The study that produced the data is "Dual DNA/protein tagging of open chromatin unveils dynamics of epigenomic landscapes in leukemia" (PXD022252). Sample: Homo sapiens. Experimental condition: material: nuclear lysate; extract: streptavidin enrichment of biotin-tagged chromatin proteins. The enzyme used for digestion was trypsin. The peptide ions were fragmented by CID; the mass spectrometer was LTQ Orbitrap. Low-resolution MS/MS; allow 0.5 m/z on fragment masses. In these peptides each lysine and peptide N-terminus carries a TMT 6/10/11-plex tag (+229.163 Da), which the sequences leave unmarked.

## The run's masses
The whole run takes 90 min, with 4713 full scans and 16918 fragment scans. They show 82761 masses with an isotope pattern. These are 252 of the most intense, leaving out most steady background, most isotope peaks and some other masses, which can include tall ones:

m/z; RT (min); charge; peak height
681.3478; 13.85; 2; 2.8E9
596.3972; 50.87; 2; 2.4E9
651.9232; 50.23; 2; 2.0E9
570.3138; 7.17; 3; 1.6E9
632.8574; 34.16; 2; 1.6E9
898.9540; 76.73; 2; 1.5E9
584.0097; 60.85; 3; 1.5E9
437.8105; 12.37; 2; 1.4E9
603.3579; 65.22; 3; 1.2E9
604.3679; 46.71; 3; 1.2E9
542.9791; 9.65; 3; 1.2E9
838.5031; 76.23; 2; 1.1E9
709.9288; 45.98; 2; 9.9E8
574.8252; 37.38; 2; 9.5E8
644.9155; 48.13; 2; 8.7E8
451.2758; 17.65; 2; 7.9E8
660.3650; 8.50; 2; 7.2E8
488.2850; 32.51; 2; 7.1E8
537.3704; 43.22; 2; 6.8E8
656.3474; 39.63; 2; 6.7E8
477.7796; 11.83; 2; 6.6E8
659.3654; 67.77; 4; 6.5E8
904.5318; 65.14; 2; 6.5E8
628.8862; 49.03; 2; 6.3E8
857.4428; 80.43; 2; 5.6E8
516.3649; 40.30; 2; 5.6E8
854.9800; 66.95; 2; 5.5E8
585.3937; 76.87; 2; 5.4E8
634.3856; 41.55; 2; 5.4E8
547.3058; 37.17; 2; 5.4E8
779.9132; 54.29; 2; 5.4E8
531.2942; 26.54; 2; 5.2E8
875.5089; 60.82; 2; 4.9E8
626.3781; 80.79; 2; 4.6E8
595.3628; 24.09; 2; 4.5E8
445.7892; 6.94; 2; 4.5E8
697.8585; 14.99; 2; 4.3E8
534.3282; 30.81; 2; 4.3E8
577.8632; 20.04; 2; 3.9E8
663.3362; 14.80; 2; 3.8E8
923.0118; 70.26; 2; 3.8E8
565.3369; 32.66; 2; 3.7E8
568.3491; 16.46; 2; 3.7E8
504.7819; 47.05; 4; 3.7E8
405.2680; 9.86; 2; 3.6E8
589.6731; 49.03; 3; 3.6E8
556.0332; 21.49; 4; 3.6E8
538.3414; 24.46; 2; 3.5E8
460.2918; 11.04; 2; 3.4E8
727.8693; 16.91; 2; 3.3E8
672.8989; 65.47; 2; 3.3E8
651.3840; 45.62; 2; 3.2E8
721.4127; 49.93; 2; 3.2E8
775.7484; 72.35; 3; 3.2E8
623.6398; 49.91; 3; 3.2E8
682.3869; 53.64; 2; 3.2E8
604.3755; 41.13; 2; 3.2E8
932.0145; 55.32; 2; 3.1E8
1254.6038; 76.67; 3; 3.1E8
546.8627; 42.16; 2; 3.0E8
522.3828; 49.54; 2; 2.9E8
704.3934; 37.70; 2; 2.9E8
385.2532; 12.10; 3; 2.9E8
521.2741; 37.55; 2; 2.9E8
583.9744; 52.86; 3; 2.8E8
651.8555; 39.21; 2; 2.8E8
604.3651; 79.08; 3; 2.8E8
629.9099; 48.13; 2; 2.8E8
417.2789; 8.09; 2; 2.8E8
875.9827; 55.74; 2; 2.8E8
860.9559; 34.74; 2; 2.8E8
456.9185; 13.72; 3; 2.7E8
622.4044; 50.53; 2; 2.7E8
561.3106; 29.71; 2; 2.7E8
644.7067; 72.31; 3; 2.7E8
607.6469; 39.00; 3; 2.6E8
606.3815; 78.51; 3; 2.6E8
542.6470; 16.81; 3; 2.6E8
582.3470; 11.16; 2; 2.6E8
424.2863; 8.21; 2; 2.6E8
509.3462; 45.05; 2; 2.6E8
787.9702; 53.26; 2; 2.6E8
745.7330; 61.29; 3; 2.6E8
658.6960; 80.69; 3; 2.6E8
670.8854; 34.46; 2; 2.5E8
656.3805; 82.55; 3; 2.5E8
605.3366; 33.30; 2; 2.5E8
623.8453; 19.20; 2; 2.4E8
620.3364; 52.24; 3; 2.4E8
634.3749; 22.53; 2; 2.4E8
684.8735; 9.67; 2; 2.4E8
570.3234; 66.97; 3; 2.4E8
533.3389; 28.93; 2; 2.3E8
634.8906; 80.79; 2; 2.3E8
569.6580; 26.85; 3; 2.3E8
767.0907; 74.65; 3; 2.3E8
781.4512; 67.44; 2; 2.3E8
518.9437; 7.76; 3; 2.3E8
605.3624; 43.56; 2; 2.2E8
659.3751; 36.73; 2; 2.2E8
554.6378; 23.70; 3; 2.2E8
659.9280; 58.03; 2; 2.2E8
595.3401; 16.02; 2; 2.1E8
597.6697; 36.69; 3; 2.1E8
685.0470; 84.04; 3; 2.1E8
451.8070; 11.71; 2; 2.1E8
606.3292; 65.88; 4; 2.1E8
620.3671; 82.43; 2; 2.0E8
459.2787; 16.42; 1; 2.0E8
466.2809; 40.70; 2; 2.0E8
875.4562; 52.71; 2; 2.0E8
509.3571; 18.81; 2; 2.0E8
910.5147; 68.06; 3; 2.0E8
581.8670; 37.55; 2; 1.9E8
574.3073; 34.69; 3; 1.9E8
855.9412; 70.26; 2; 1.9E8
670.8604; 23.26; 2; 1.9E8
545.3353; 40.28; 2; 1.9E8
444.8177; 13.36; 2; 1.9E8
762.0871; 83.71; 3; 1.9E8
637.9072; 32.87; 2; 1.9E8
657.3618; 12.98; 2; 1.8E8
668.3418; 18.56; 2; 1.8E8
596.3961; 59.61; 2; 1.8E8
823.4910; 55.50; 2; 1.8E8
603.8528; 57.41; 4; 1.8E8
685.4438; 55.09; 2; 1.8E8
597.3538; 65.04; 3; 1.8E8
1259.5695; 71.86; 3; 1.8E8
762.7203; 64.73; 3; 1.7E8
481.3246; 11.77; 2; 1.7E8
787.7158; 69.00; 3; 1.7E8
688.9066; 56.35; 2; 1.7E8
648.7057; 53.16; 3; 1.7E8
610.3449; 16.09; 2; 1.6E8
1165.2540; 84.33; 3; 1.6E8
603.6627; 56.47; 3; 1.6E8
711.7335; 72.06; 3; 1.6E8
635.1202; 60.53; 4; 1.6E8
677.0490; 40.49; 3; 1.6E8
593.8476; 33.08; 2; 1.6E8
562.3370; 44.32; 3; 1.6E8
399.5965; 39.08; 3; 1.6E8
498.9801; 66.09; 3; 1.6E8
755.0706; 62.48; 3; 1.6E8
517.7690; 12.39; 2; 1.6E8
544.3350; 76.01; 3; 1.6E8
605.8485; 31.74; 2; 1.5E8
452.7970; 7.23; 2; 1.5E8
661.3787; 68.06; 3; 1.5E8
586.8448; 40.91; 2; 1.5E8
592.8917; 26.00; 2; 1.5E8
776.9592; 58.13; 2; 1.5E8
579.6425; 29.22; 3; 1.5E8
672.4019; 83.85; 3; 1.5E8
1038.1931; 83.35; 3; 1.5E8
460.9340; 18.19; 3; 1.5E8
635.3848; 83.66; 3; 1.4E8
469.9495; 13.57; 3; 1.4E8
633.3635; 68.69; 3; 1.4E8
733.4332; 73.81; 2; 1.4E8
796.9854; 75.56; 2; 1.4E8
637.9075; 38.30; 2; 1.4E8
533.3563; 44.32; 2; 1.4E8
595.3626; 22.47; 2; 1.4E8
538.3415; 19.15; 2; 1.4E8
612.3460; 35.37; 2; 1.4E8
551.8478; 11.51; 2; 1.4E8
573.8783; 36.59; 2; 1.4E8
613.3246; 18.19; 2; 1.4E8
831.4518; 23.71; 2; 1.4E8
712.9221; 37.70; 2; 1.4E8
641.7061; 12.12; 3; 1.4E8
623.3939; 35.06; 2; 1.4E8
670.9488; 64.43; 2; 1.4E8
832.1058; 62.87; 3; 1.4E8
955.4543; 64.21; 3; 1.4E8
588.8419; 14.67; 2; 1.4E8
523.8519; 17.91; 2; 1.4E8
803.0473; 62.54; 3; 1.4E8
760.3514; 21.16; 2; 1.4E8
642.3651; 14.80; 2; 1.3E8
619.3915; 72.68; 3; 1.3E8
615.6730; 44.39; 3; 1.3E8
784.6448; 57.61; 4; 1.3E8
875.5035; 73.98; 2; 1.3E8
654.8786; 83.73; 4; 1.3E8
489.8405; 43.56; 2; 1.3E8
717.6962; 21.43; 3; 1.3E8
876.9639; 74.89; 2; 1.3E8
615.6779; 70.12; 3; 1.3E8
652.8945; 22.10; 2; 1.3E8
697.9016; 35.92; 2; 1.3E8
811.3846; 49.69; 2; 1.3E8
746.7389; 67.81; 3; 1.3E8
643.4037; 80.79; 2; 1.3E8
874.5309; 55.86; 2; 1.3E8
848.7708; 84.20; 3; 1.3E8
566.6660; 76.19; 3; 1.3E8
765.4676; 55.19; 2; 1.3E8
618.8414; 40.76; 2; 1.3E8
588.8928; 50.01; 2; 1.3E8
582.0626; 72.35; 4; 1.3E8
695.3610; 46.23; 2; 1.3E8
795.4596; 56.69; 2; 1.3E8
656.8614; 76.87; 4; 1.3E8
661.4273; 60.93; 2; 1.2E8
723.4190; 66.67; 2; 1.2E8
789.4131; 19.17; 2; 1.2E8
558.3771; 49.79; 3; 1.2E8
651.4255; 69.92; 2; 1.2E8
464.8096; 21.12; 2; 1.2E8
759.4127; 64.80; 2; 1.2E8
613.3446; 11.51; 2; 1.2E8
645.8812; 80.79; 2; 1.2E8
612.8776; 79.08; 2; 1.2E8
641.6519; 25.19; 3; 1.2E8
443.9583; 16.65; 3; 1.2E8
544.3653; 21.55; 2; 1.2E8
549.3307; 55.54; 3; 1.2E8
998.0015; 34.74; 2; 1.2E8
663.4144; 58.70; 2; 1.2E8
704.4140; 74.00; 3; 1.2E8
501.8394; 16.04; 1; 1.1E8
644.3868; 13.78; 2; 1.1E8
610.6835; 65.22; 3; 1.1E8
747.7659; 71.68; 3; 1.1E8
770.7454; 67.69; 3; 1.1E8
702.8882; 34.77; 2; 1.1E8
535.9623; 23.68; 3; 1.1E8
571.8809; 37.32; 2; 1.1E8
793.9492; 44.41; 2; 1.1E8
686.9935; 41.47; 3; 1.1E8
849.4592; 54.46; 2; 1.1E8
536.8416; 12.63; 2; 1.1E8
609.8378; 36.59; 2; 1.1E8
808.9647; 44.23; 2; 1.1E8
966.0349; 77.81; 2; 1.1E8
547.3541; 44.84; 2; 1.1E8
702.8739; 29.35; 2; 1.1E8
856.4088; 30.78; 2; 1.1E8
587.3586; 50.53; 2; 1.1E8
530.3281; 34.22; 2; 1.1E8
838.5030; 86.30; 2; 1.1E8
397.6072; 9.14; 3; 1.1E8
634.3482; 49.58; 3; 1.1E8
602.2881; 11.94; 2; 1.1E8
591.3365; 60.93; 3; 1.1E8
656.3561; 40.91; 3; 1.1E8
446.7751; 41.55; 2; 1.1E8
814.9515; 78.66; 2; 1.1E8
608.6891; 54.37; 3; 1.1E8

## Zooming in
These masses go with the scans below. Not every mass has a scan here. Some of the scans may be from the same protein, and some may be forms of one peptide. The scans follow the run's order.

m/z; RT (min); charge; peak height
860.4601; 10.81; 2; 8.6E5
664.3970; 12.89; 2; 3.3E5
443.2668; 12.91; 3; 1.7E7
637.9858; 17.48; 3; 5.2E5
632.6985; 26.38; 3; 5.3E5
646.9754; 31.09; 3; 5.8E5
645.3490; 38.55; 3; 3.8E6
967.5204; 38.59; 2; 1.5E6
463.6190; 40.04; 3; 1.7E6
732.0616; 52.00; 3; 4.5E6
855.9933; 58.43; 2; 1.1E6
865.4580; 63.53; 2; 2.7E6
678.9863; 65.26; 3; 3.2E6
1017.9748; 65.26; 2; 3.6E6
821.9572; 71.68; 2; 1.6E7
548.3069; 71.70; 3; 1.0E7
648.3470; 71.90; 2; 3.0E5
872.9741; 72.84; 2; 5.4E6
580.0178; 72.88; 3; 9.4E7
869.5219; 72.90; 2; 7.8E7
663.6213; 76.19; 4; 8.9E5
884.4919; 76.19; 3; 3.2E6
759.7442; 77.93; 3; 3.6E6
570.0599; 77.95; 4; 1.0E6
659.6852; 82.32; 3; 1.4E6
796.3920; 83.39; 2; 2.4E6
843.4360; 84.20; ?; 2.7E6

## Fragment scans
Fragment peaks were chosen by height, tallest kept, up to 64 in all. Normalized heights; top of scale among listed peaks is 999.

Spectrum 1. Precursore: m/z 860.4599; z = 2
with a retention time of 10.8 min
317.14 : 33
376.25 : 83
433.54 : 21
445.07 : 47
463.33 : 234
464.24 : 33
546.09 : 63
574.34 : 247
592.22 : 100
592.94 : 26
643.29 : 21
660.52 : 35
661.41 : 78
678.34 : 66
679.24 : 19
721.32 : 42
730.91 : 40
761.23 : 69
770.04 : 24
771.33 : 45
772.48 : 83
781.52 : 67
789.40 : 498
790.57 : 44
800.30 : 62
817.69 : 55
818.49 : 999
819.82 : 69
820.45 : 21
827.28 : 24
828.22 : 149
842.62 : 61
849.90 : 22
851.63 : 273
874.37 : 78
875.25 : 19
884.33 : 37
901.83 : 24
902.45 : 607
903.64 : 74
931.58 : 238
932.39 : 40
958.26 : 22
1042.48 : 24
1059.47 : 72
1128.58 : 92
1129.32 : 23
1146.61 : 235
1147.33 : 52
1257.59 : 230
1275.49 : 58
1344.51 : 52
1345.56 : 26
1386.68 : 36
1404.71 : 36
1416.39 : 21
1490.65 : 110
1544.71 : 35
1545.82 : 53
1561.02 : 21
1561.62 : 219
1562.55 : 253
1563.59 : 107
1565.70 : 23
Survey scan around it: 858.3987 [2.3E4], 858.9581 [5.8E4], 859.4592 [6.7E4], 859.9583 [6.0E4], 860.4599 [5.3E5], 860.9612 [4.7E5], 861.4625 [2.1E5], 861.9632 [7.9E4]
Assignment: SQESQLPEESK - high, 99%
Protein: Ubiquitin carboxyl-terminal hydrolase BAP1 (BAP1, Q92560)
Annotated peaks:
- 317.14: b1
- 376.25: y1
- 463.33: y2
- 464.24: y2 iso1
- 574.34: b3
- 592.22: y3
- 643.29: b4-H2O
- 661.41: b4
- 721.32: y4
- 771.33: b5-H2O
- 772.48: b5-NH3
- 789.40: b5
- 790.57: b5 iso1
- 818.49: y5
- 851.63: p-H2O++
- 902.45: b6
- 903.64: b6 iso1
- 931.58: y6
- 932.39: y6 iso1
- 1042.48: y7-NH3
- 1128.58: b8
- 1146.61: y8
- 1257.59: b9
- 1344.51: b10
- 1345.56: b10 iso1
- 1386.68: y10-NH3

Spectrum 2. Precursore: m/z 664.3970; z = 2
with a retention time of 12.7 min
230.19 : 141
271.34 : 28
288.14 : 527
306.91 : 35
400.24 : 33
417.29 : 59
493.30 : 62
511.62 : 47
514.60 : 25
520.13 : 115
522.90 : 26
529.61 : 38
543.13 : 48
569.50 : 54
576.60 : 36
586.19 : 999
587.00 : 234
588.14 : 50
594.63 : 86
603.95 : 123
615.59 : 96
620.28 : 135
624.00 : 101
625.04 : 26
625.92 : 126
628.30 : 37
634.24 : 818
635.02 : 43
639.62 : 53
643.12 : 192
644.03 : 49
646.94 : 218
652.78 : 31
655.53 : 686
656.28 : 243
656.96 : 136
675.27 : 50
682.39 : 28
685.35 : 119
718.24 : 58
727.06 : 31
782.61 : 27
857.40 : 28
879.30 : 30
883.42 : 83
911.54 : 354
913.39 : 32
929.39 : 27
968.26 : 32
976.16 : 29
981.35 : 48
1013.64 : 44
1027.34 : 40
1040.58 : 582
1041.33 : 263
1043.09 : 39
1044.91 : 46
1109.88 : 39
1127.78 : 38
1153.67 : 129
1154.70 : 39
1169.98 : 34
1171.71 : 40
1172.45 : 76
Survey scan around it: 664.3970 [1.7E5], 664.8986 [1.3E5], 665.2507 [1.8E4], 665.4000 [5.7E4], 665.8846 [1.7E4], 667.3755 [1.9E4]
Assignment: IVSRPEELR - fairly high, 95%
Protein: T-complex protein 1 subunit gamma (CCT3, P49368)
Annotated peaks:
- 288.14: y2
- 417.29: y3
- 493.30: y8++
- 643.12: y5
- 644.03: y5 iso1
- 655.53: p-H2O++
- 685.35: b4
- 782.61: b5
- 911.54: b6
- 1040.58: b7
- 1153.67: b8
- 1154.70: b8 iso1

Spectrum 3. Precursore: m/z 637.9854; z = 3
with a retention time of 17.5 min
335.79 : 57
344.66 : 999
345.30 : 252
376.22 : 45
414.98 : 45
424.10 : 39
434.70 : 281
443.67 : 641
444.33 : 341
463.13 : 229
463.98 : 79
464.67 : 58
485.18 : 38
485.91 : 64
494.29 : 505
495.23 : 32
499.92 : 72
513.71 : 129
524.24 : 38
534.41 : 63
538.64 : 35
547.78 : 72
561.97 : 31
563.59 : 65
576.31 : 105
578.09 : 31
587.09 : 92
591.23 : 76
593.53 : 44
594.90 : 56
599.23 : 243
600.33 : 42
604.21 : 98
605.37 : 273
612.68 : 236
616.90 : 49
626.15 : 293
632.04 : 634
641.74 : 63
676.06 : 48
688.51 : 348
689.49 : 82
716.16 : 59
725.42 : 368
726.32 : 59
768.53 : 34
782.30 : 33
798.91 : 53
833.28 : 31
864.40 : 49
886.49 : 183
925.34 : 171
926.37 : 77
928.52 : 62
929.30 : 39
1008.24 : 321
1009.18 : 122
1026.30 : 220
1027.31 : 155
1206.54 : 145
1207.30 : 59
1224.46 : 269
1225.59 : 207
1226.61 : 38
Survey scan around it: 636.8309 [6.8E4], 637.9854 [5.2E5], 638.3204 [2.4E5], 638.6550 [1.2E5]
Assignment: GGDS[+79.9663]IGETPTPGASK - low, 40%
Protein: Splicing factor 3B subunit 1 (SF3B1, O75533), if the peptide is right
Annotated peaks:
- 344.66: y5++
- 376.22: y1
- 434.70: y7-H2O++
- 443.67: y7++
- 463.13: y2 or b7++
- 464.67: b8-H3PO4++
- 494.29: y8++
- 513.71: b8++ or b9-H3PO4++
- 534.41: y3
- 587.09: y10++
- 591.23: y4
- 604.21: b10-H2O++ or b10-NH3++
- 605.37: p-H3PO4+++
- 612.68: b10++ or b11-H3PO4++
- 626.15: b4
- 632.04: p-H2O+++
- 688.51: y5
- 689.49: y5 iso1
- 725.42: b13++
- 886.49: y7
- 925.34: b7
- 926.37: b7 iso1
- 928.52: b8-H3PO4
- 1026.30: b8
- 1027.31: b8 iso1
- 1206.54: b10-H2O
- 1224.46: b10
- 1225.59: b10 iso1

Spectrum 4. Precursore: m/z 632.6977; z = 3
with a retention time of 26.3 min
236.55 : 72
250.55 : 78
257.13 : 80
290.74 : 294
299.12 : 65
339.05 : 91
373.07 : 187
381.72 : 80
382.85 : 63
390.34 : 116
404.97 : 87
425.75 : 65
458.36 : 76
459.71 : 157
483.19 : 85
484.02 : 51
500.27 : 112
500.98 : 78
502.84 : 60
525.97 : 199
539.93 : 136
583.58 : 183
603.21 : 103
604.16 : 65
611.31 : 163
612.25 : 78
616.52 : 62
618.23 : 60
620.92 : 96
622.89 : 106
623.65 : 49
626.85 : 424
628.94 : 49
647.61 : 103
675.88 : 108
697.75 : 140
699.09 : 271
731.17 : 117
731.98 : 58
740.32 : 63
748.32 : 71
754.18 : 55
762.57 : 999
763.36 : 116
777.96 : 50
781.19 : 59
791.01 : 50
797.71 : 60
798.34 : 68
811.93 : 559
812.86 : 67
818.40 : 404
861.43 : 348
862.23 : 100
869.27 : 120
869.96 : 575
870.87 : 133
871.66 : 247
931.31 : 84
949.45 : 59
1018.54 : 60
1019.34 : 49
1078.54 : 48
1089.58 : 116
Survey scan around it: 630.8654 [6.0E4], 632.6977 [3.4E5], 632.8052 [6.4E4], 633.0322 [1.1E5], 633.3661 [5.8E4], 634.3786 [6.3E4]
Assignment: NRPPIASLSQTEVVR - high, 99%
Protein: Kinesin-like protein KIF14 (KIF14, Q15058)
Annotated peaks:
- 257.13: y2-NH3
- 299.12: b3++
- 483.19: b7++ or b2-NH3
- 500.27: b2
- 539.93: b8++
- 583.58: b9++
- 603.21: y5
- 626.85: p-H2O+++
- 647.61: b10++
- 697.75: b11++
- 699.09: y13++
- 762.57: b12++
- 811.93: b13++
- 818.40: y7
- 861.43: b14++
- 1018.54: y9
- 1019.34: y9 iso1
- 1078.54: b8
- 1089.58: y10

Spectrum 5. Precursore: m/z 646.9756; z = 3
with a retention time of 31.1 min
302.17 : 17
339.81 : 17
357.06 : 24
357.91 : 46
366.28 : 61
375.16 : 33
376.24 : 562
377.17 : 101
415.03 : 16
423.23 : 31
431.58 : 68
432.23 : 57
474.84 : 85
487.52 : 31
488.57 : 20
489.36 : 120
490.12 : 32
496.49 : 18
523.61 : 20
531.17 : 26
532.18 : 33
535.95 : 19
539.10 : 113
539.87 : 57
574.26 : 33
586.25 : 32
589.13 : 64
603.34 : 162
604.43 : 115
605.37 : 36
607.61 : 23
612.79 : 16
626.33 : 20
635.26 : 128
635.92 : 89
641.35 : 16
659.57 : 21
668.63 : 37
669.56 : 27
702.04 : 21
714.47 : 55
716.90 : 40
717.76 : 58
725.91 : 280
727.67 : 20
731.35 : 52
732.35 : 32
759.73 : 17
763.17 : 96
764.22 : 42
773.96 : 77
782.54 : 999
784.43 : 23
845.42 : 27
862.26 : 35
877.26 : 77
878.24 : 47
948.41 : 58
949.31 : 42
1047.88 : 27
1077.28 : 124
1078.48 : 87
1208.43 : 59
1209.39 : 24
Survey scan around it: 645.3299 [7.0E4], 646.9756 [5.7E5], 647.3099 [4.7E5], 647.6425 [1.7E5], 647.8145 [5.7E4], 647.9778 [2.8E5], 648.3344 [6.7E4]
Assignment: none found

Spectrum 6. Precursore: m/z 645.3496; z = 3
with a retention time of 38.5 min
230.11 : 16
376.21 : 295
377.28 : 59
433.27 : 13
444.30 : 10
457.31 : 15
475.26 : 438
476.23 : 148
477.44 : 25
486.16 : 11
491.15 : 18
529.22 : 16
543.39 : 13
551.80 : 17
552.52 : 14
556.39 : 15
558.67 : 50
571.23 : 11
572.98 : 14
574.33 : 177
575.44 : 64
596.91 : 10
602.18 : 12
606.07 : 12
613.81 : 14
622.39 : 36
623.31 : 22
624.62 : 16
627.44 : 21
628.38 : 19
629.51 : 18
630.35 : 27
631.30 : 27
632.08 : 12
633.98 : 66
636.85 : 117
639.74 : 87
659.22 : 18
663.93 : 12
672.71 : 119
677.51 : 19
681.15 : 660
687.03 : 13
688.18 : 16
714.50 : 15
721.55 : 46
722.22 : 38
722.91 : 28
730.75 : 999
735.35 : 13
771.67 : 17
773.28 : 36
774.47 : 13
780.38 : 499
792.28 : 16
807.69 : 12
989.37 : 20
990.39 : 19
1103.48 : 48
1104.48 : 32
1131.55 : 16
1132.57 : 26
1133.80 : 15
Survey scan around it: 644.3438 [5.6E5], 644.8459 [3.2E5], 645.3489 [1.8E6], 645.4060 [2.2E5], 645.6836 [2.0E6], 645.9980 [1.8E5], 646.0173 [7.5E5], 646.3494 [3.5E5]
Assignment: DVNTNSENWAVVK - high, 99%
Protein: 3'-5' RNA helicase YTHDC2 (YTHDC2, Q9H6S0)
Annotated peaks:
- 376.21: y1
- 377.28: y1 iso1
- 475.26: y2
- 476.23: y2 iso1
- 574.33: y3
- 575.44: y3 iso1
- 627.44: y4-H2O
- 639.74: p-H2O+++
- 681.15: b10++
- 730.75: b11++
- 773.28: b5
- 774.47: b5 iso1
- 780.38: b12++
- 989.37: b7
- 1103.48: b8
- 1104.48: b8 iso1

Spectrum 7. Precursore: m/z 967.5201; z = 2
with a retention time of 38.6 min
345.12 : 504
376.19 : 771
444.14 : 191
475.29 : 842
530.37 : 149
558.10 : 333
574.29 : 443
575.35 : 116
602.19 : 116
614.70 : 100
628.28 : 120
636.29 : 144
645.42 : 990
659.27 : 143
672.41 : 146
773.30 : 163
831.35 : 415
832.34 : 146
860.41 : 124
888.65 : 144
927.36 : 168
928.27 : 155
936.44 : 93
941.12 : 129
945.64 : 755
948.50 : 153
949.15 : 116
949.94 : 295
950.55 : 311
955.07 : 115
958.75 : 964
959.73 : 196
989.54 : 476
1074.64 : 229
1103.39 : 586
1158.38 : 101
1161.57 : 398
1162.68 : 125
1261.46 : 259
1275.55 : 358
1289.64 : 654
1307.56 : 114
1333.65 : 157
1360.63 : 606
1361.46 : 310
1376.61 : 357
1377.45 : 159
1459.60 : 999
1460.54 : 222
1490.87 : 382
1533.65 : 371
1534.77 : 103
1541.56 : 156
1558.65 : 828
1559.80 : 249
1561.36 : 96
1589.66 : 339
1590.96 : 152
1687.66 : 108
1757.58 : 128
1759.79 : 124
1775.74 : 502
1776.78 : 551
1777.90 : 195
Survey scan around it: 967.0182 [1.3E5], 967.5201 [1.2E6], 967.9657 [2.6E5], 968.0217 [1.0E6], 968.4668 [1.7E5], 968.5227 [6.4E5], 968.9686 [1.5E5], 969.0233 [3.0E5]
The same neutral mass as scan 6, at another charge and at about the same time. The peaks in common include that scan's b5, b7, b8, y1, y2 and y3.
Assignment: DVNTNSENWAVVK - high, 99%
Protein: 3'-5' RNA helicase YTHDC2 (YTHDC2, Q9H6S0)
Annotated peaks:
- 345.12: b1
- 376.19: y1
- 444.14: b2
- 475.29: y2
- 530.37: a3
- 558.10: b3
- 574.29: y3
- 575.35: y3 iso1
- 628.28: y4-NH3
- 645.42: y4
- 659.27: b4
- 773.30: b5
- 831.35: y5
- 832.34: y5 iso1
- 860.41: b6
- 945.64: y6
- 958.75: p-H2O++
- 989.54: b7
- 1074.64: y7
- 1103.39: b8
- 1161.57: y8
- 1162.68: y8 iso1
- 1275.55: y9
- 1289.64: b9
- 1360.63: b10
- 1361.46: b10 iso1
- 1376.61: y10
- 1377.45: y10 iso1
- 1459.60: b11
- 1460.54: b11 iso1
- 1490.87: y11
- 1541.56: b12-NH3
- 1558.65: b12
- 1559.80: b12 iso1
- 1589.66: y12

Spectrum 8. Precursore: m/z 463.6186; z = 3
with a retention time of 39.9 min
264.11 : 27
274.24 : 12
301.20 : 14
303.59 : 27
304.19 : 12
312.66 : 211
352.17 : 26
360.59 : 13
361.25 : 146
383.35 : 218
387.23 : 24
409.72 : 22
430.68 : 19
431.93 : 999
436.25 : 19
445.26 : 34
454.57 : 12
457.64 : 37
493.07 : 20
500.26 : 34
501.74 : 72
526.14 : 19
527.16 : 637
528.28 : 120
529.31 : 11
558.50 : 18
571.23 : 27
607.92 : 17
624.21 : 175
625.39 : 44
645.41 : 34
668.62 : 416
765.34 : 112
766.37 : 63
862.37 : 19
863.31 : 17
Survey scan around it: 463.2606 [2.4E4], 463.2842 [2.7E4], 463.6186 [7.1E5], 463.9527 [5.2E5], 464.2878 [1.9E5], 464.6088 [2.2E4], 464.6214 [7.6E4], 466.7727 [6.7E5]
Assignment: APEPPPALIVR - high, 99%
Protein: 3'-5' RNA helicase YTHDC2 (YTHDC2, Q9H6S0)
Annotated peaks:
- 312.66: b4++
- 352.17: b5-H2O++
- 361.25: b5++
- 383.35: y7++
- 387.23: y3
- 409.72: b6++
- 431.93: y8++
- 445.26: b7++
- 457.64: p-H2O+++
- 500.26: y4
- 501.74: b8++
- 527.16: b3
- 528.28: b3 iso1
- 571.23: y5
- 624.21: b4
- 625.39: b4 iso1
- 765.34: y7
- 766.37: y7 iso1

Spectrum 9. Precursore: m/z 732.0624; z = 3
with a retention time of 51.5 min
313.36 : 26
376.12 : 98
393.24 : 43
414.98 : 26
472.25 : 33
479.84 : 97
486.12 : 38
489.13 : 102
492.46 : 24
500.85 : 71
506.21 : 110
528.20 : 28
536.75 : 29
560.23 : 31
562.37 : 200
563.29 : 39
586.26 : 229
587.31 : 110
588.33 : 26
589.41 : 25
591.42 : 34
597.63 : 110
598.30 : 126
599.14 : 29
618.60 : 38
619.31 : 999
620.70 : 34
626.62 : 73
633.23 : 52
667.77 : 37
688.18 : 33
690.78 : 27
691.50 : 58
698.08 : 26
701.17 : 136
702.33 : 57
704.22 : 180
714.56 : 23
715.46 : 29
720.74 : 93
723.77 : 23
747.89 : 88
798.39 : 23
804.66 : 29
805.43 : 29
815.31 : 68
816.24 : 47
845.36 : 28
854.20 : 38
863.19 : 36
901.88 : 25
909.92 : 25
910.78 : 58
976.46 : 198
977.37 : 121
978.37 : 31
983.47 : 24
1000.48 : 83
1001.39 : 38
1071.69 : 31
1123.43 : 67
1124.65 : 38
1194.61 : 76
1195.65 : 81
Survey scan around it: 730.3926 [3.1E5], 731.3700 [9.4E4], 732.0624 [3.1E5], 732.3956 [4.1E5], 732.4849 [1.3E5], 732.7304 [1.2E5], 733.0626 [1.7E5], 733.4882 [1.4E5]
Assignment: SATADTSIFAGQNDPLK - high, 99%
Protein: Microtubule-associated protein 4 (MAP4, P27816)
Annotated peaks:
- 376.12: y1
- 479.84: b8-H2O++
- 489.13: b3 or y2
- 560.23: b4
- 562.37: b9++
- 586.26: y3
- 587.31: y3 iso1
- 598.30: b10++
- 815.31: y5
- 909.92: b16++
- 976.46: b8
- 977.37: b8 iso1
- 1000.48: y7
- 1001.39: y7 iso1
- 1123.43: b9
- 1194.61: b10

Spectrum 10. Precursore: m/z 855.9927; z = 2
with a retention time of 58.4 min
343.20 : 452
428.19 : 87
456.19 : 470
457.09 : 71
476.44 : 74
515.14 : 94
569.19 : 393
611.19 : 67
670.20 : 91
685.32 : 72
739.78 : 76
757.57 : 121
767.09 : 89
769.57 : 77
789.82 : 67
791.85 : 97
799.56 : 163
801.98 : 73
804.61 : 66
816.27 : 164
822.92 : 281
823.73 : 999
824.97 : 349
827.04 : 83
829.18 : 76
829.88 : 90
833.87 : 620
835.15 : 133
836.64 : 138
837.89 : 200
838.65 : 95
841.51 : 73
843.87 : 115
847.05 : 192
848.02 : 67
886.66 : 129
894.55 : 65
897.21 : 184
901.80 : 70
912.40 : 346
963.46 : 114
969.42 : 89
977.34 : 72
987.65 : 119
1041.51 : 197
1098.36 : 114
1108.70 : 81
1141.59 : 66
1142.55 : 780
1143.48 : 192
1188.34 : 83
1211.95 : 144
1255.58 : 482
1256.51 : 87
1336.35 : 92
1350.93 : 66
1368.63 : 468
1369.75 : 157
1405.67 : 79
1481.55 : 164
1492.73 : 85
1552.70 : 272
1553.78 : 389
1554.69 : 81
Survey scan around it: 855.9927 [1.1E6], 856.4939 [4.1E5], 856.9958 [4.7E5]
Assignment: LLITESTYATTIR - high, 99%
Protein: Integrator complex subunit 11 (INTS11, Q5TA45)
Annotated peaks:
- 343.20: b1
- 428.19: a2
- 456.19: b2
- 457.09: b2 iso1
- 569.19: b3
- 670.20: b4
- 799.56: b5
- 847.05: p-H2O++
- 886.66: b6
- 894.55: y8-H2O
- 912.40: y8
- 969.42: b7-H2O
- 987.65: b7
- 1041.51: y9
- 1142.55: y10
- 1143.48: y10 iso1
- 1255.58: y11
- 1256.51: y11 iso1
- 1368.63: y12
- 1369.75: y12 iso1
- 1405.67: b11-H2O

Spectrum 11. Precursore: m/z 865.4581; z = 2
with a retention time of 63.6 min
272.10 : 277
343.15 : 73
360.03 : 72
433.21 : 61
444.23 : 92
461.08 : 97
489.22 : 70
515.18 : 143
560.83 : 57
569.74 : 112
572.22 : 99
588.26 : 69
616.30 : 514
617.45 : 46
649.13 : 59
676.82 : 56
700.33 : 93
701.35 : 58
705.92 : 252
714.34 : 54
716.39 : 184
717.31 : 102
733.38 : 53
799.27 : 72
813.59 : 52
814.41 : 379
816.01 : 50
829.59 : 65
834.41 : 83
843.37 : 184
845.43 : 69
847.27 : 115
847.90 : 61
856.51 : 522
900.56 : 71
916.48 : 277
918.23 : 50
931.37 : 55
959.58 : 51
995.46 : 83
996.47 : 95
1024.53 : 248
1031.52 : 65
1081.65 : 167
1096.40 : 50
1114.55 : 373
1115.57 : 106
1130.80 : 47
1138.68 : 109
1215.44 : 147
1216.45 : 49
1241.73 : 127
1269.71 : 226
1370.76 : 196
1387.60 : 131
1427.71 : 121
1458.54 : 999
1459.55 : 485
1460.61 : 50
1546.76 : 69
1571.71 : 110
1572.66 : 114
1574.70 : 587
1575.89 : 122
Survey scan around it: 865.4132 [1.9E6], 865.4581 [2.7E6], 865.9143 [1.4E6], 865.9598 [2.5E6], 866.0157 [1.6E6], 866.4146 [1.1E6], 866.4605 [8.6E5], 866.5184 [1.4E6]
Assignment: LTATPTPLGGMTGFH - high, 99%
Protein: Splicing factor 3B subunit 1 (SF3B1, O75533)
Annotated peaks:
- 343.15: b1
- 360.03: y3
- 444.23: b2
- 461.08: y4
- 515.18: b3
- 588.26: a4
- 616.30: b4
- 617.45: b4 iso1
- 649.13: y6
- 814.41: b6
- 856.51: p-H2O++
- 916.48: y9
- 996.47: a8
- 1024.53: b8
- 1081.65: b9
- 1096.40: y11-H2O
- 1114.55: y11
- 1115.57: y11 iso1
- 1138.68: b10
- 1215.44: y12
- 1216.45: y12 iso1
- 1241.73: a11
- 1269.71: b11
- 1370.76: b12
- 1387.60: y14
- 1427.71: b13
- 1546.76: a14
- 1574.70: b14
- 1575.89: b14 iso1

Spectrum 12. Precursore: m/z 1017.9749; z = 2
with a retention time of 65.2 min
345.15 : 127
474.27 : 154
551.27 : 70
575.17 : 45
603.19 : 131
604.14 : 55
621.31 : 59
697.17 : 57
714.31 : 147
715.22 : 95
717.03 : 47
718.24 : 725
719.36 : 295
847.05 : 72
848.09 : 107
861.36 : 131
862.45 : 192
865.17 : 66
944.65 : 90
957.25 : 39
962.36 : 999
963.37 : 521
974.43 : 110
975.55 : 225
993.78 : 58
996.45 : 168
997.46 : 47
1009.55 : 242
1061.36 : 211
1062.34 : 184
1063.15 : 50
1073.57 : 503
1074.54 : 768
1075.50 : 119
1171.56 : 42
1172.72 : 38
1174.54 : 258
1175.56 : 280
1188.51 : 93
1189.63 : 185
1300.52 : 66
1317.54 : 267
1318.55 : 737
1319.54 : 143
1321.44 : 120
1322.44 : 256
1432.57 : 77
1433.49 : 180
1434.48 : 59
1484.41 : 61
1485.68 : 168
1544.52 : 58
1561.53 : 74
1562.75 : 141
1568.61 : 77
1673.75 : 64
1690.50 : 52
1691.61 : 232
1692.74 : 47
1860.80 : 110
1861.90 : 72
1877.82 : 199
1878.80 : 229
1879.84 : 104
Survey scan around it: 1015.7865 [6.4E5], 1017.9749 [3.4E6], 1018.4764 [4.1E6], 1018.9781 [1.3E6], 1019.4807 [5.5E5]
Assignment: DEEDEDVLFYTFQR - high, 99%
Protein: Prolyl endopeptidase-like (PREPL, Q4J6C6)
Annotated peaks:
- 345.15: b1
- 474.27: b2
- 551.27: y4
- 575.17: a3
- 603.19: b3
- 604.14: b3 iso1
- 697.17: y5-NH3
- 714.31: y5
- 717.03: y11++
- 718.24: b4
- 719.36: b4 iso1
- 861.36: y6
- 962.36: b6
- 963.37: b6 iso1
- 974.43: y7
- 1061.36: b7
- 1073.57: y8
- 1171.56: y9-NH3
- 1172.72: y9-NH3 iso1
- 1174.54: b8
- 1188.51: y9
- 1300.52: y10-NH3
- 1317.54: y10
- 1321.44: b9
- 1432.57: y11
- 1544.52: y12-NH3
- 1568.61: b11-NH3
- 1673.75: y13-NH3
- 1860.80: b13
- 1861.90: b13 iso1

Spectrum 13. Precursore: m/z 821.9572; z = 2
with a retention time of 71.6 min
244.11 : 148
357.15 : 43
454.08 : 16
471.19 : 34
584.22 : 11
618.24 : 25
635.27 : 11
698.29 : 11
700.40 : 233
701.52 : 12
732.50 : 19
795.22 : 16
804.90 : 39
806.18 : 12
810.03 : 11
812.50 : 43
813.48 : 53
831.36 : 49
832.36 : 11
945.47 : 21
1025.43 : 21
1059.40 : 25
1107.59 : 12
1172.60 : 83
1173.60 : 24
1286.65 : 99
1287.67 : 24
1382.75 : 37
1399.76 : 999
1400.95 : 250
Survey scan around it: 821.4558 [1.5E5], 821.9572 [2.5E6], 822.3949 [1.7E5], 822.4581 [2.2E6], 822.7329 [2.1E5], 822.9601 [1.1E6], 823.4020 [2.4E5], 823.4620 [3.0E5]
Assignment: QIFNVNNLNLPQ - high, 99%
Protein: ATP-dependent RNA helicase DDX18 (DDX18, Q9NVP1)
Annotated peaks:
- 244.11: y2
- 357.15: y3
- 584.22: y5
- 618.24: b3
- 698.29: y6
- 812.50: y7
- 831.36: b5
- 832.36: b5 iso1
- 945.47: b6
- 1025.43: y9
- 1059.40: b7
- 1172.60: b8 or y10
- 1286.65: b9
- 1287.67: b9 iso1
- 1382.75: b10-NH3
- 1399.76: b10
- 1400.95: b10 iso1

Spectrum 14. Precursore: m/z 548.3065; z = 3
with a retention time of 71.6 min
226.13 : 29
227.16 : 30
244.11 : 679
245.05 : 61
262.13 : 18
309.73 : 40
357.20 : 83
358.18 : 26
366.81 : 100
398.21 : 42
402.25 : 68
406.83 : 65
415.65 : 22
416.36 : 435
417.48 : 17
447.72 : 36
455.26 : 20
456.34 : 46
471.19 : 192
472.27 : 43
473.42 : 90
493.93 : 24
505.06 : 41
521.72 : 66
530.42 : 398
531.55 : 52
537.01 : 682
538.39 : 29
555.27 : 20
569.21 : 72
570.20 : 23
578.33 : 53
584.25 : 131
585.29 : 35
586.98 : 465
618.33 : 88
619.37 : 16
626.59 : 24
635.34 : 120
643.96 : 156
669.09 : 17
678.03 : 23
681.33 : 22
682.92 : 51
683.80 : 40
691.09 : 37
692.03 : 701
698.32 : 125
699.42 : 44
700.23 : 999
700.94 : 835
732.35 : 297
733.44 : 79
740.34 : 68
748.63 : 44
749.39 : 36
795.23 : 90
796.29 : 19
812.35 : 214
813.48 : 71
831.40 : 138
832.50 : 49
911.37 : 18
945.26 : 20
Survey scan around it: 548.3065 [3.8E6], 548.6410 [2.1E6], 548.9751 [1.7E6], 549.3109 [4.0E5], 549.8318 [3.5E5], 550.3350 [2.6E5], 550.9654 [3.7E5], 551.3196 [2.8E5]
The same neutral mass as scan 13, at another charge and at about the same time. Shared peaks include that scan's b3, b5, y2, y3, y5, y6 and y7.
Assignment: QIFNVNNLNLPQ - high, 99%
Protein: ATP-dependent RNA helicase DDX18 (DDX18, Q9NVP1)
Annotated peaks:
- 244.11: y2
- 357.20: y3
- 366.81: b4++
- 416.36: b5++
- 471.19: y4
- 472.27: y4 iso1
- 473.42: b6++
- 530.42: b7++
- 584.25: y5
- 585.29: y5 iso1
- 586.98: b8++
- 618.33: b3
- 619.37: b3 iso1
- 635.34: b9-H2O++ or b9-NH3++
- 643.96: b9++
- 681.33: y6-NH3
- 698.32: y6
- 699.42: y6 iso1
- 700.23: b10++
- 732.35: b4
- 733.44: b4 iso1
- 812.35: y7
- 831.40: b5
- 832.50: b5 iso1
- 911.37: y8

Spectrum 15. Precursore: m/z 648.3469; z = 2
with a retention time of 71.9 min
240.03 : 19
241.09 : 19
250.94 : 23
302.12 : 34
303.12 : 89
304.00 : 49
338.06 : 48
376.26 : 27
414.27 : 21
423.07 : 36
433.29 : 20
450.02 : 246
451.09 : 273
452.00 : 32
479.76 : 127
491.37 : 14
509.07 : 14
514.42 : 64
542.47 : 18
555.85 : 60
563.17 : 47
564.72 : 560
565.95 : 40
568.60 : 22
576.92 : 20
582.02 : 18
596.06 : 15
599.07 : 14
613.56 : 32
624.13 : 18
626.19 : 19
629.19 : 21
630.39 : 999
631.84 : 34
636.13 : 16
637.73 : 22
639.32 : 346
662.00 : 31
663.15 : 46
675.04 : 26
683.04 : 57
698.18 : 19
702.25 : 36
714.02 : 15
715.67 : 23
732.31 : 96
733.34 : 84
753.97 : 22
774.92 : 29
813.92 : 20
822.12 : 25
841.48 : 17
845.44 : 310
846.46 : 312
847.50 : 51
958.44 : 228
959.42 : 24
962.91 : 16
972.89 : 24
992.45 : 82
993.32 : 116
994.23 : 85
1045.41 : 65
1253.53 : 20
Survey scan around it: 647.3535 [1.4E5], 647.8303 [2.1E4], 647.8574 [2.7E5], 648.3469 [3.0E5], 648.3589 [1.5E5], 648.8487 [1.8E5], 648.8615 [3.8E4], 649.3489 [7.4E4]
Assignment: AAGLATMISTM - high, 99%
Protein: Splicing factor 3B subunit 1 (SF3B1, O75533)
Annotated peaks:
- 250.94: y2
- 338.06: y3
- 451.09: y4
- 452.00: y4 iso1
- 639.32: p-H2O++
- 845.44: b7
- 958.44: b8
- 959.42: b8 iso1
- 1045.41: b9

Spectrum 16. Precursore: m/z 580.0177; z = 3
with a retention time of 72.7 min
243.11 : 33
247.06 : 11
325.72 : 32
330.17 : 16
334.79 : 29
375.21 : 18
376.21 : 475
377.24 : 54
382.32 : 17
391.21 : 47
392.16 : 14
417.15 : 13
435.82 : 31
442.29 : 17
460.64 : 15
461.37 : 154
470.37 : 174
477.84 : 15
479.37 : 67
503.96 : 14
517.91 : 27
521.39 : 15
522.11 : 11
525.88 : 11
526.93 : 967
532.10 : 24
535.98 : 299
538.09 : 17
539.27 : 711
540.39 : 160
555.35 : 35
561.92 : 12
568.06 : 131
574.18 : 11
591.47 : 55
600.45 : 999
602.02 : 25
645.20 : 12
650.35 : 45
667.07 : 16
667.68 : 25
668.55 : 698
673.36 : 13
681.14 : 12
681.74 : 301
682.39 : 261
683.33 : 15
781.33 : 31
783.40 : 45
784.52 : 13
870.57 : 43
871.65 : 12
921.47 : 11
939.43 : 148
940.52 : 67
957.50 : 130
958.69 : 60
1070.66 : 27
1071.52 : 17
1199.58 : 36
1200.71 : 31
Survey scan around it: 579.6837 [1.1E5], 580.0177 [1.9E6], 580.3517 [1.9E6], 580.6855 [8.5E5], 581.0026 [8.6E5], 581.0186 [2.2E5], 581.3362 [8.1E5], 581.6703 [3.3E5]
Assignment: IVLLDSSLEYK - high, 99%
Protein: T-complex protein 1 subunit gamma (CCT3, P49368)
Annotated peaks:
- 376.21: y1
- 377.24: y1 iso1
- 391.21: y4++
- 435.82: b6++
- 470.37: b7-H2O++
- 479.37: b7++
- 526.93: b8-H2O++ or y7-H2O++
- 535.98: b8++ or y7++
- 539.27: y2
- 540.39: y2 iso1
- 555.35: b3
- 591.47: b9-H2O++
- 600.45: b9++
- 668.55: b4 or y3
- 681.74: b10++
- 781.33: y4
- 783.40: b5
- 784.52: b5 iso1
- 870.57: b6
- 871.65: b6 iso1
- 939.43: b7-H2O
- 940.52: b7-H2O iso1
- 957.50: b7
- 958.69: b7 iso1
- 1199.58: b9
- 1200.71: b9 iso1

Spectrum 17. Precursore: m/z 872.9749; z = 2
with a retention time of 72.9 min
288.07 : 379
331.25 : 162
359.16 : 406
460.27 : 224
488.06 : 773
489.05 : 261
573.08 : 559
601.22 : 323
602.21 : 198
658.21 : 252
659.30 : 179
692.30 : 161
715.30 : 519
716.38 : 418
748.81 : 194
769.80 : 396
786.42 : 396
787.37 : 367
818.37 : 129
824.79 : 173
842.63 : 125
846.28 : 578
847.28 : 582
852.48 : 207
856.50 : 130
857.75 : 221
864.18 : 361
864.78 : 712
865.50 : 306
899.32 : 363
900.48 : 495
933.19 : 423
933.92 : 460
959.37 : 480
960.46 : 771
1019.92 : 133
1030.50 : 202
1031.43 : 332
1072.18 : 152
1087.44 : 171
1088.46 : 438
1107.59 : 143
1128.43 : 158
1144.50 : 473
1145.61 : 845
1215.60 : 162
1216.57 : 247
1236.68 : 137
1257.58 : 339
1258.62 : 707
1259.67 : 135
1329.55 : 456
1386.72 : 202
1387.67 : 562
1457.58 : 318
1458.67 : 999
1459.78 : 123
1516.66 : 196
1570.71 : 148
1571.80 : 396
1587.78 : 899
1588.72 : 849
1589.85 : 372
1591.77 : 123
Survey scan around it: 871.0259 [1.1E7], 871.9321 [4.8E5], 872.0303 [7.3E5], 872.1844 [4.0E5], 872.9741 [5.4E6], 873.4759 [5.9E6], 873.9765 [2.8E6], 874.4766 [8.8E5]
Assignment: EELNMIQGALELR - high, 99%
Protein: Metal transporter CNNM4 (CNNM4, Q6P4Q7)
Annotated peaks:
- 288.07: y2
- 331.25: a1
- 359.16: b1
- 460.27: a2
- 488.06: b2
- 489.05: b2 iso1
- 601.22: b3 or y5
- 658.21: y6
- 715.30: b4
- 786.42: y7
- 818.37: a5
- 846.28: b5
- 864.18: p-H2O++
- 899.32: y8
- 959.37: b6
- 1030.50: y9
- 1087.44: b7
- 1144.50: y10
- 1215.60: b9
- 1257.58: y11
- 1386.72: y12
- 1457.58: b11
- 1570.71: b12

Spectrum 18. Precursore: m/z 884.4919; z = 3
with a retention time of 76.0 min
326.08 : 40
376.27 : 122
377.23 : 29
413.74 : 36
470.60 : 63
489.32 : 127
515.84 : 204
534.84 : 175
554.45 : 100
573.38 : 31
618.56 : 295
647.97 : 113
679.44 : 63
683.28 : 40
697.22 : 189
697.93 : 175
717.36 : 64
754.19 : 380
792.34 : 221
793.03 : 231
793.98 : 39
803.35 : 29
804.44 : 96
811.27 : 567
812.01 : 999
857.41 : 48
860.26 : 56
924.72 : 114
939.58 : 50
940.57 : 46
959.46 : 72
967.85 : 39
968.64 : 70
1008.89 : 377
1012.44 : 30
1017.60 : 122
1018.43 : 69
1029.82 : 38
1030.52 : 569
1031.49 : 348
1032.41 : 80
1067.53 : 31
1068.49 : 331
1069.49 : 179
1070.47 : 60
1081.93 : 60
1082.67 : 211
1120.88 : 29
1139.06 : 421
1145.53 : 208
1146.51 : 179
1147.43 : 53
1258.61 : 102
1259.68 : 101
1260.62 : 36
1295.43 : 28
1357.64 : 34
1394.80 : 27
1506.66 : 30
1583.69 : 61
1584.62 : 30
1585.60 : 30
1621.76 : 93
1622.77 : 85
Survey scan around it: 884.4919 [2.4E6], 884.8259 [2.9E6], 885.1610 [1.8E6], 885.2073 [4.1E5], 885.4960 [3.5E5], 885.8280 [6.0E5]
Assignment: AHQLFLEPEVLDPESVELK - high, 99%
Protein: Flap endonuclease 1 (FEN1, P39748)
Annotated peaks:
- 376.27: y1
- 377.23: y1 iso1
- 413.74: b5++
- 489.32: y2
- 515.84: y7++
- 534.84: b7++
- 573.38: y8++
- 647.97: b9++
- 697.22: b10++
- 717.36: y4
- 754.19: b11++
- 792.34: y12++
- 804.44: y5
- 811.27: b12++
- 857.41: y13++
- 924.72: b14++
- 939.58: b6
- 967.85: b15++
- 1008.89: b16-H2O++ or b16-NH3++
- 1012.44: y7-H2O
- 1017.60: b16++
- 1030.52: y7
- 1031.49: y7 iso1
- 1068.49: b7
- 1069.49: b7 iso1
- 1081.93: b17++
- 1139.06: b18++
- 1145.53: y8
- 1146.51: y8 iso1
- 1258.61: y9
- 1259.68: y9 iso1
- 1357.64: y10
- 1506.66: b11
- 1583.69: y12
- 1584.62: y12 iso1
- 1621.76: b12
- 1622.77: b12 iso1

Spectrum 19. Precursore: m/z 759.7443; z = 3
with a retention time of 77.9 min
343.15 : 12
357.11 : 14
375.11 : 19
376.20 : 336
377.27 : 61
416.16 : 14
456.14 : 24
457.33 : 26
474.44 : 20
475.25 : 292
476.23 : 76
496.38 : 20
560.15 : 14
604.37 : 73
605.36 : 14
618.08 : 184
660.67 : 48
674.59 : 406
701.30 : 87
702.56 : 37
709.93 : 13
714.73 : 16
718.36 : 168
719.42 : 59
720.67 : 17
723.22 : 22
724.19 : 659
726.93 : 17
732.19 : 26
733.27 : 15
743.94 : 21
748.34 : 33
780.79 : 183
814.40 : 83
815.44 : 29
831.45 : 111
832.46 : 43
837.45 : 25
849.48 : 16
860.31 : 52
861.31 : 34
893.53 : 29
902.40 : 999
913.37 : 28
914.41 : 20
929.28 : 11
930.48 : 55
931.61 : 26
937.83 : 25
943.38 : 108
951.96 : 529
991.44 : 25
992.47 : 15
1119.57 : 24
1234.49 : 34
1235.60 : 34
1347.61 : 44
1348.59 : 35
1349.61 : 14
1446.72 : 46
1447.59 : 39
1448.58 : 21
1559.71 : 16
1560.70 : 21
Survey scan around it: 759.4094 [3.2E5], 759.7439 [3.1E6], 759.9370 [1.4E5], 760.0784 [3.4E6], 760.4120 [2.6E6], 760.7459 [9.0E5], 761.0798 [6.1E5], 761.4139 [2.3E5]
Assignment: EEMLQMQDIVLNEVK - high, 99%
Protein: DNA polymerase beta (POLB, P06746)
Annotated peaks:
- 376.20: y1
- 377.27: y1 iso1
- 457.33: y2-H2O
- 475.25: y2
- 476.23: y2 iso1
- 604.37: y3
- 605.36: y3 iso1
- 618.08: b8++
- 674.59: b9++
- 701.30: y4-NH3
- 718.36: y4
- 719.42: y4 iso1
- 724.19: b10++
- 732.19: b4
- 733.27: b4 iso1
- 780.79: b11++
- 814.40: y5-NH3
- 815.44: y5-NH3 iso1
- 831.45: y5
- 832.46: y5 iso1
- 837.45: b12++
- 860.31: b5
- 861.31: b5 iso1
- 902.40: b13++
- 930.48: y6
- 931.61: y6 iso1
- 951.96: b14++
- 991.44: b6
- 992.47: b6 iso1
- 1119.57: b7
- 1234.49: b8
- 1235.60: b8 iso1
- 1347.61: b9
- 1348.59: b9 iso1
- 1446.72: b10
- 1447.59: b10 iso1
- 1559.71: b11

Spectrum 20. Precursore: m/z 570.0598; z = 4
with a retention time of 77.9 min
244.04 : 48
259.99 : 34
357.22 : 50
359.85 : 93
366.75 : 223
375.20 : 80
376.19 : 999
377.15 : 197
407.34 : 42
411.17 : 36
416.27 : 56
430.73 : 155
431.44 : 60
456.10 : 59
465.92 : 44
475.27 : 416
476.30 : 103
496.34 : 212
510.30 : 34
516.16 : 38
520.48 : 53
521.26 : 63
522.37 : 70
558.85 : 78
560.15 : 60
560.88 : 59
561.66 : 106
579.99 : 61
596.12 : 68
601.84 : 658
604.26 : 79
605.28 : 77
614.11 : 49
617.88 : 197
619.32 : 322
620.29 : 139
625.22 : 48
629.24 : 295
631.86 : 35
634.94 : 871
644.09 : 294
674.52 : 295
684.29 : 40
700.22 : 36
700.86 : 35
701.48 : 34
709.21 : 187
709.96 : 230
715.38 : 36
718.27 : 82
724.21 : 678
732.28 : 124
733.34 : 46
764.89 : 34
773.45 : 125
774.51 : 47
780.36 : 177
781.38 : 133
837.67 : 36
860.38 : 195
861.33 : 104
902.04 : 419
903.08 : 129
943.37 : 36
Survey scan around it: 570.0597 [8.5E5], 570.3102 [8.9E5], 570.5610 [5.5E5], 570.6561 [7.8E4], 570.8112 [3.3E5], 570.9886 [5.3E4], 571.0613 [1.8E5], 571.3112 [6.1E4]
Same neutral mass as scan 19, at another charge and at about the same time. Shared peaks include that scan's b9++, b10++, b11++, b13++, y1, y2, y3 and y4.
Assignment: EEMLQMQDIVLNEVK - high, 99%
Protein: DNA polymerase beta (POLB, P06746)
Annotated peaks:
- 359.85: y4++
- 366.75: b4++
- 376.19: y1
- 377.15: y1 iso1
- 430.73: b5++
- 475.27: y2
- 476.30: y2 iso1
- 496.34: b6++
- 522.37: y7++
- 579.99: y8++
- 604.26: y3
- 617.88: b8++
- 619.32: b3
- 620.29: b3 iso1
- 644.09: y9++
- 674.52: b9++
- 709.21: y10++
- 718.27: y4
- 724.21: b10++
- 732.28: b4
- 733.34: b4 iso1
- 773.45: y11++
- 780.36: b11++
- 860.38: b5
- 861.33: b5 iso1
- 902.04: b13++

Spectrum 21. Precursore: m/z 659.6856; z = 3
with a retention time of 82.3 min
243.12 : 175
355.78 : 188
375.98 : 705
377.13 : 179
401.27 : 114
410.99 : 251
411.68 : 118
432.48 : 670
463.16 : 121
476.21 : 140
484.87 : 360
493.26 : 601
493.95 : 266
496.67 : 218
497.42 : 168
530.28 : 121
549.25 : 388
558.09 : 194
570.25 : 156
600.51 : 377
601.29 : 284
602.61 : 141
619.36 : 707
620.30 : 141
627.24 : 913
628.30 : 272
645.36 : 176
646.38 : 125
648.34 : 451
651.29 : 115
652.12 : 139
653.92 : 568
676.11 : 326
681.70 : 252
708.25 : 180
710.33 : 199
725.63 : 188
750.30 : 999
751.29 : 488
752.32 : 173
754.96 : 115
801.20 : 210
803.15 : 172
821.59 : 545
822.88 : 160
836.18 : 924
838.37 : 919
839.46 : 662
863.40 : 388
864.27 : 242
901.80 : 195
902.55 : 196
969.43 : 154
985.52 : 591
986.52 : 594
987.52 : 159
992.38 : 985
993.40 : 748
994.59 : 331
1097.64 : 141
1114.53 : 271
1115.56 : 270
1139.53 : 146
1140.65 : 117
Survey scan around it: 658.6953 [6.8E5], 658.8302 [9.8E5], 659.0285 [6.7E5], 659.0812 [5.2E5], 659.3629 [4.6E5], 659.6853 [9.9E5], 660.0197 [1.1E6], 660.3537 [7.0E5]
Assignment: FQNMLEFQT[-18.0106]PELLR - fairly high, 90%
Protein: 3'-5' RNA helicase YTHDC2 (YTHDC2, Q9H6S0)
Annotated peaks:
- 355.78: y6++
- 401.27: y3
- 493.26: y8++
- 530.28: y4
- 558.09: y9++
- 570.25: b7++
- 619.36: b3
- 620.30: b3 iso1
- 627.24: y5
- 628.30: y5 iso1
- 653.92: p-H2O+++
- 676.11: b9++
- 710.33: y6
- 750.30: b4
- 751.29: b4 iso1
- 801.20: y13++
- 838.37: y7
- 863.40: b5
- 864.27: b5 iso1
- 901.80: b13++
- 985.52: y8
- 992.38: b6
- 993.40: b6 iso1
- 1114.53: y9
- 1139.53: b7
- 1140.65: b7 iso1

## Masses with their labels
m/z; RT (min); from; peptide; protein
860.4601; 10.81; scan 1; SQESQLPEESK; BAP1
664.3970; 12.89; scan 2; IVSRPEELR; CCT3
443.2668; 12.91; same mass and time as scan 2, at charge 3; IVSRPEELR; CCT3
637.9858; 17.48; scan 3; GGDS[+79.9663]IGETPTPGASK (only a guess); SF3B1, if the peptide is right
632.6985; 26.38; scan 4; NRPPIASLSQTEVVR; KIF14
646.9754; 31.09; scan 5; not assigned; -
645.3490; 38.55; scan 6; DVNTNSENWAVVK; YTHDC2
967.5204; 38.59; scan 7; DVNTNSENWAVVK; YTHDC2
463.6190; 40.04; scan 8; APEPPPALIVR; YTHDC2
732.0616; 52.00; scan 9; SATADTSIFAGQNDPLK; MAP4
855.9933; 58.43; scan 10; LLITESTYATTIR; INTS11
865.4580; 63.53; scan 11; LTATPTPLGGMTGFH; SF3B1
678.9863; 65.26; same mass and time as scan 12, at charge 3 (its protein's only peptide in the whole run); DEEDEDVLFYTFQR; PREPL (rests on one peptide)
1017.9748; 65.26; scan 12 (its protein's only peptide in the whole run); DEEDEDVLFYTFQR; PREPL (rests on one peptide)
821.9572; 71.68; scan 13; QIFNVNNLNLPQ; DDX18
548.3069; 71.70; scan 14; QIFNVNNLNLPQ; DDX18
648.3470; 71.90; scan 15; AAGLATMISTM; SF3B1
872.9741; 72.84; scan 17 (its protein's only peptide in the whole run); EELNMIQGALELR; CNNM4 (rests on one peptide)
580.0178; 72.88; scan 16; IVLLDSSLEYK; CCT3
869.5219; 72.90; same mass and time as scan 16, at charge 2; IVLLDSSLEYK; CCT3
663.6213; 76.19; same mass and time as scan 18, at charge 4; AHQLFLEPEVLDPESVELK; FEN1
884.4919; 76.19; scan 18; AHQLFLEPEVLDPESVELK; FEN1
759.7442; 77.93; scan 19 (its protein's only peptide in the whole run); EEMLQMQDIVLNEVK; POLB (rests on one peptide)
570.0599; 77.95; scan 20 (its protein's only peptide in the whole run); EEMLQMQDIVLNEVK; POLB (rests on one peptide)
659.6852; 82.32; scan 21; FQNMLEFQT[-18.0106]PELLR; YTHDC2
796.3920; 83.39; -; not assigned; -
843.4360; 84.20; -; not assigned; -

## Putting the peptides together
- Scans 2 and 16: 2 peptides of T-complex protein 1 subunit gamma (CCT3, P49368). These scans cover residues 238-248 and 331-339 of its 545 residues.
- Scans 6, 7, 8 and 21: 3 peptides of 3'-5' RNA helicase YTHDC2 (YTHDC2, Q9H6S0). These scans cover residues 757-770, 797-807 and 960-972 of its 1430 residues.
- Scans 11 and 15: 2 peptides of Splicing factor 3B subunit 1 (SF3B1, O75533). These scans cover residues 431-445 and 603-613 of its 1304 residues. Scan 3 may belong here too.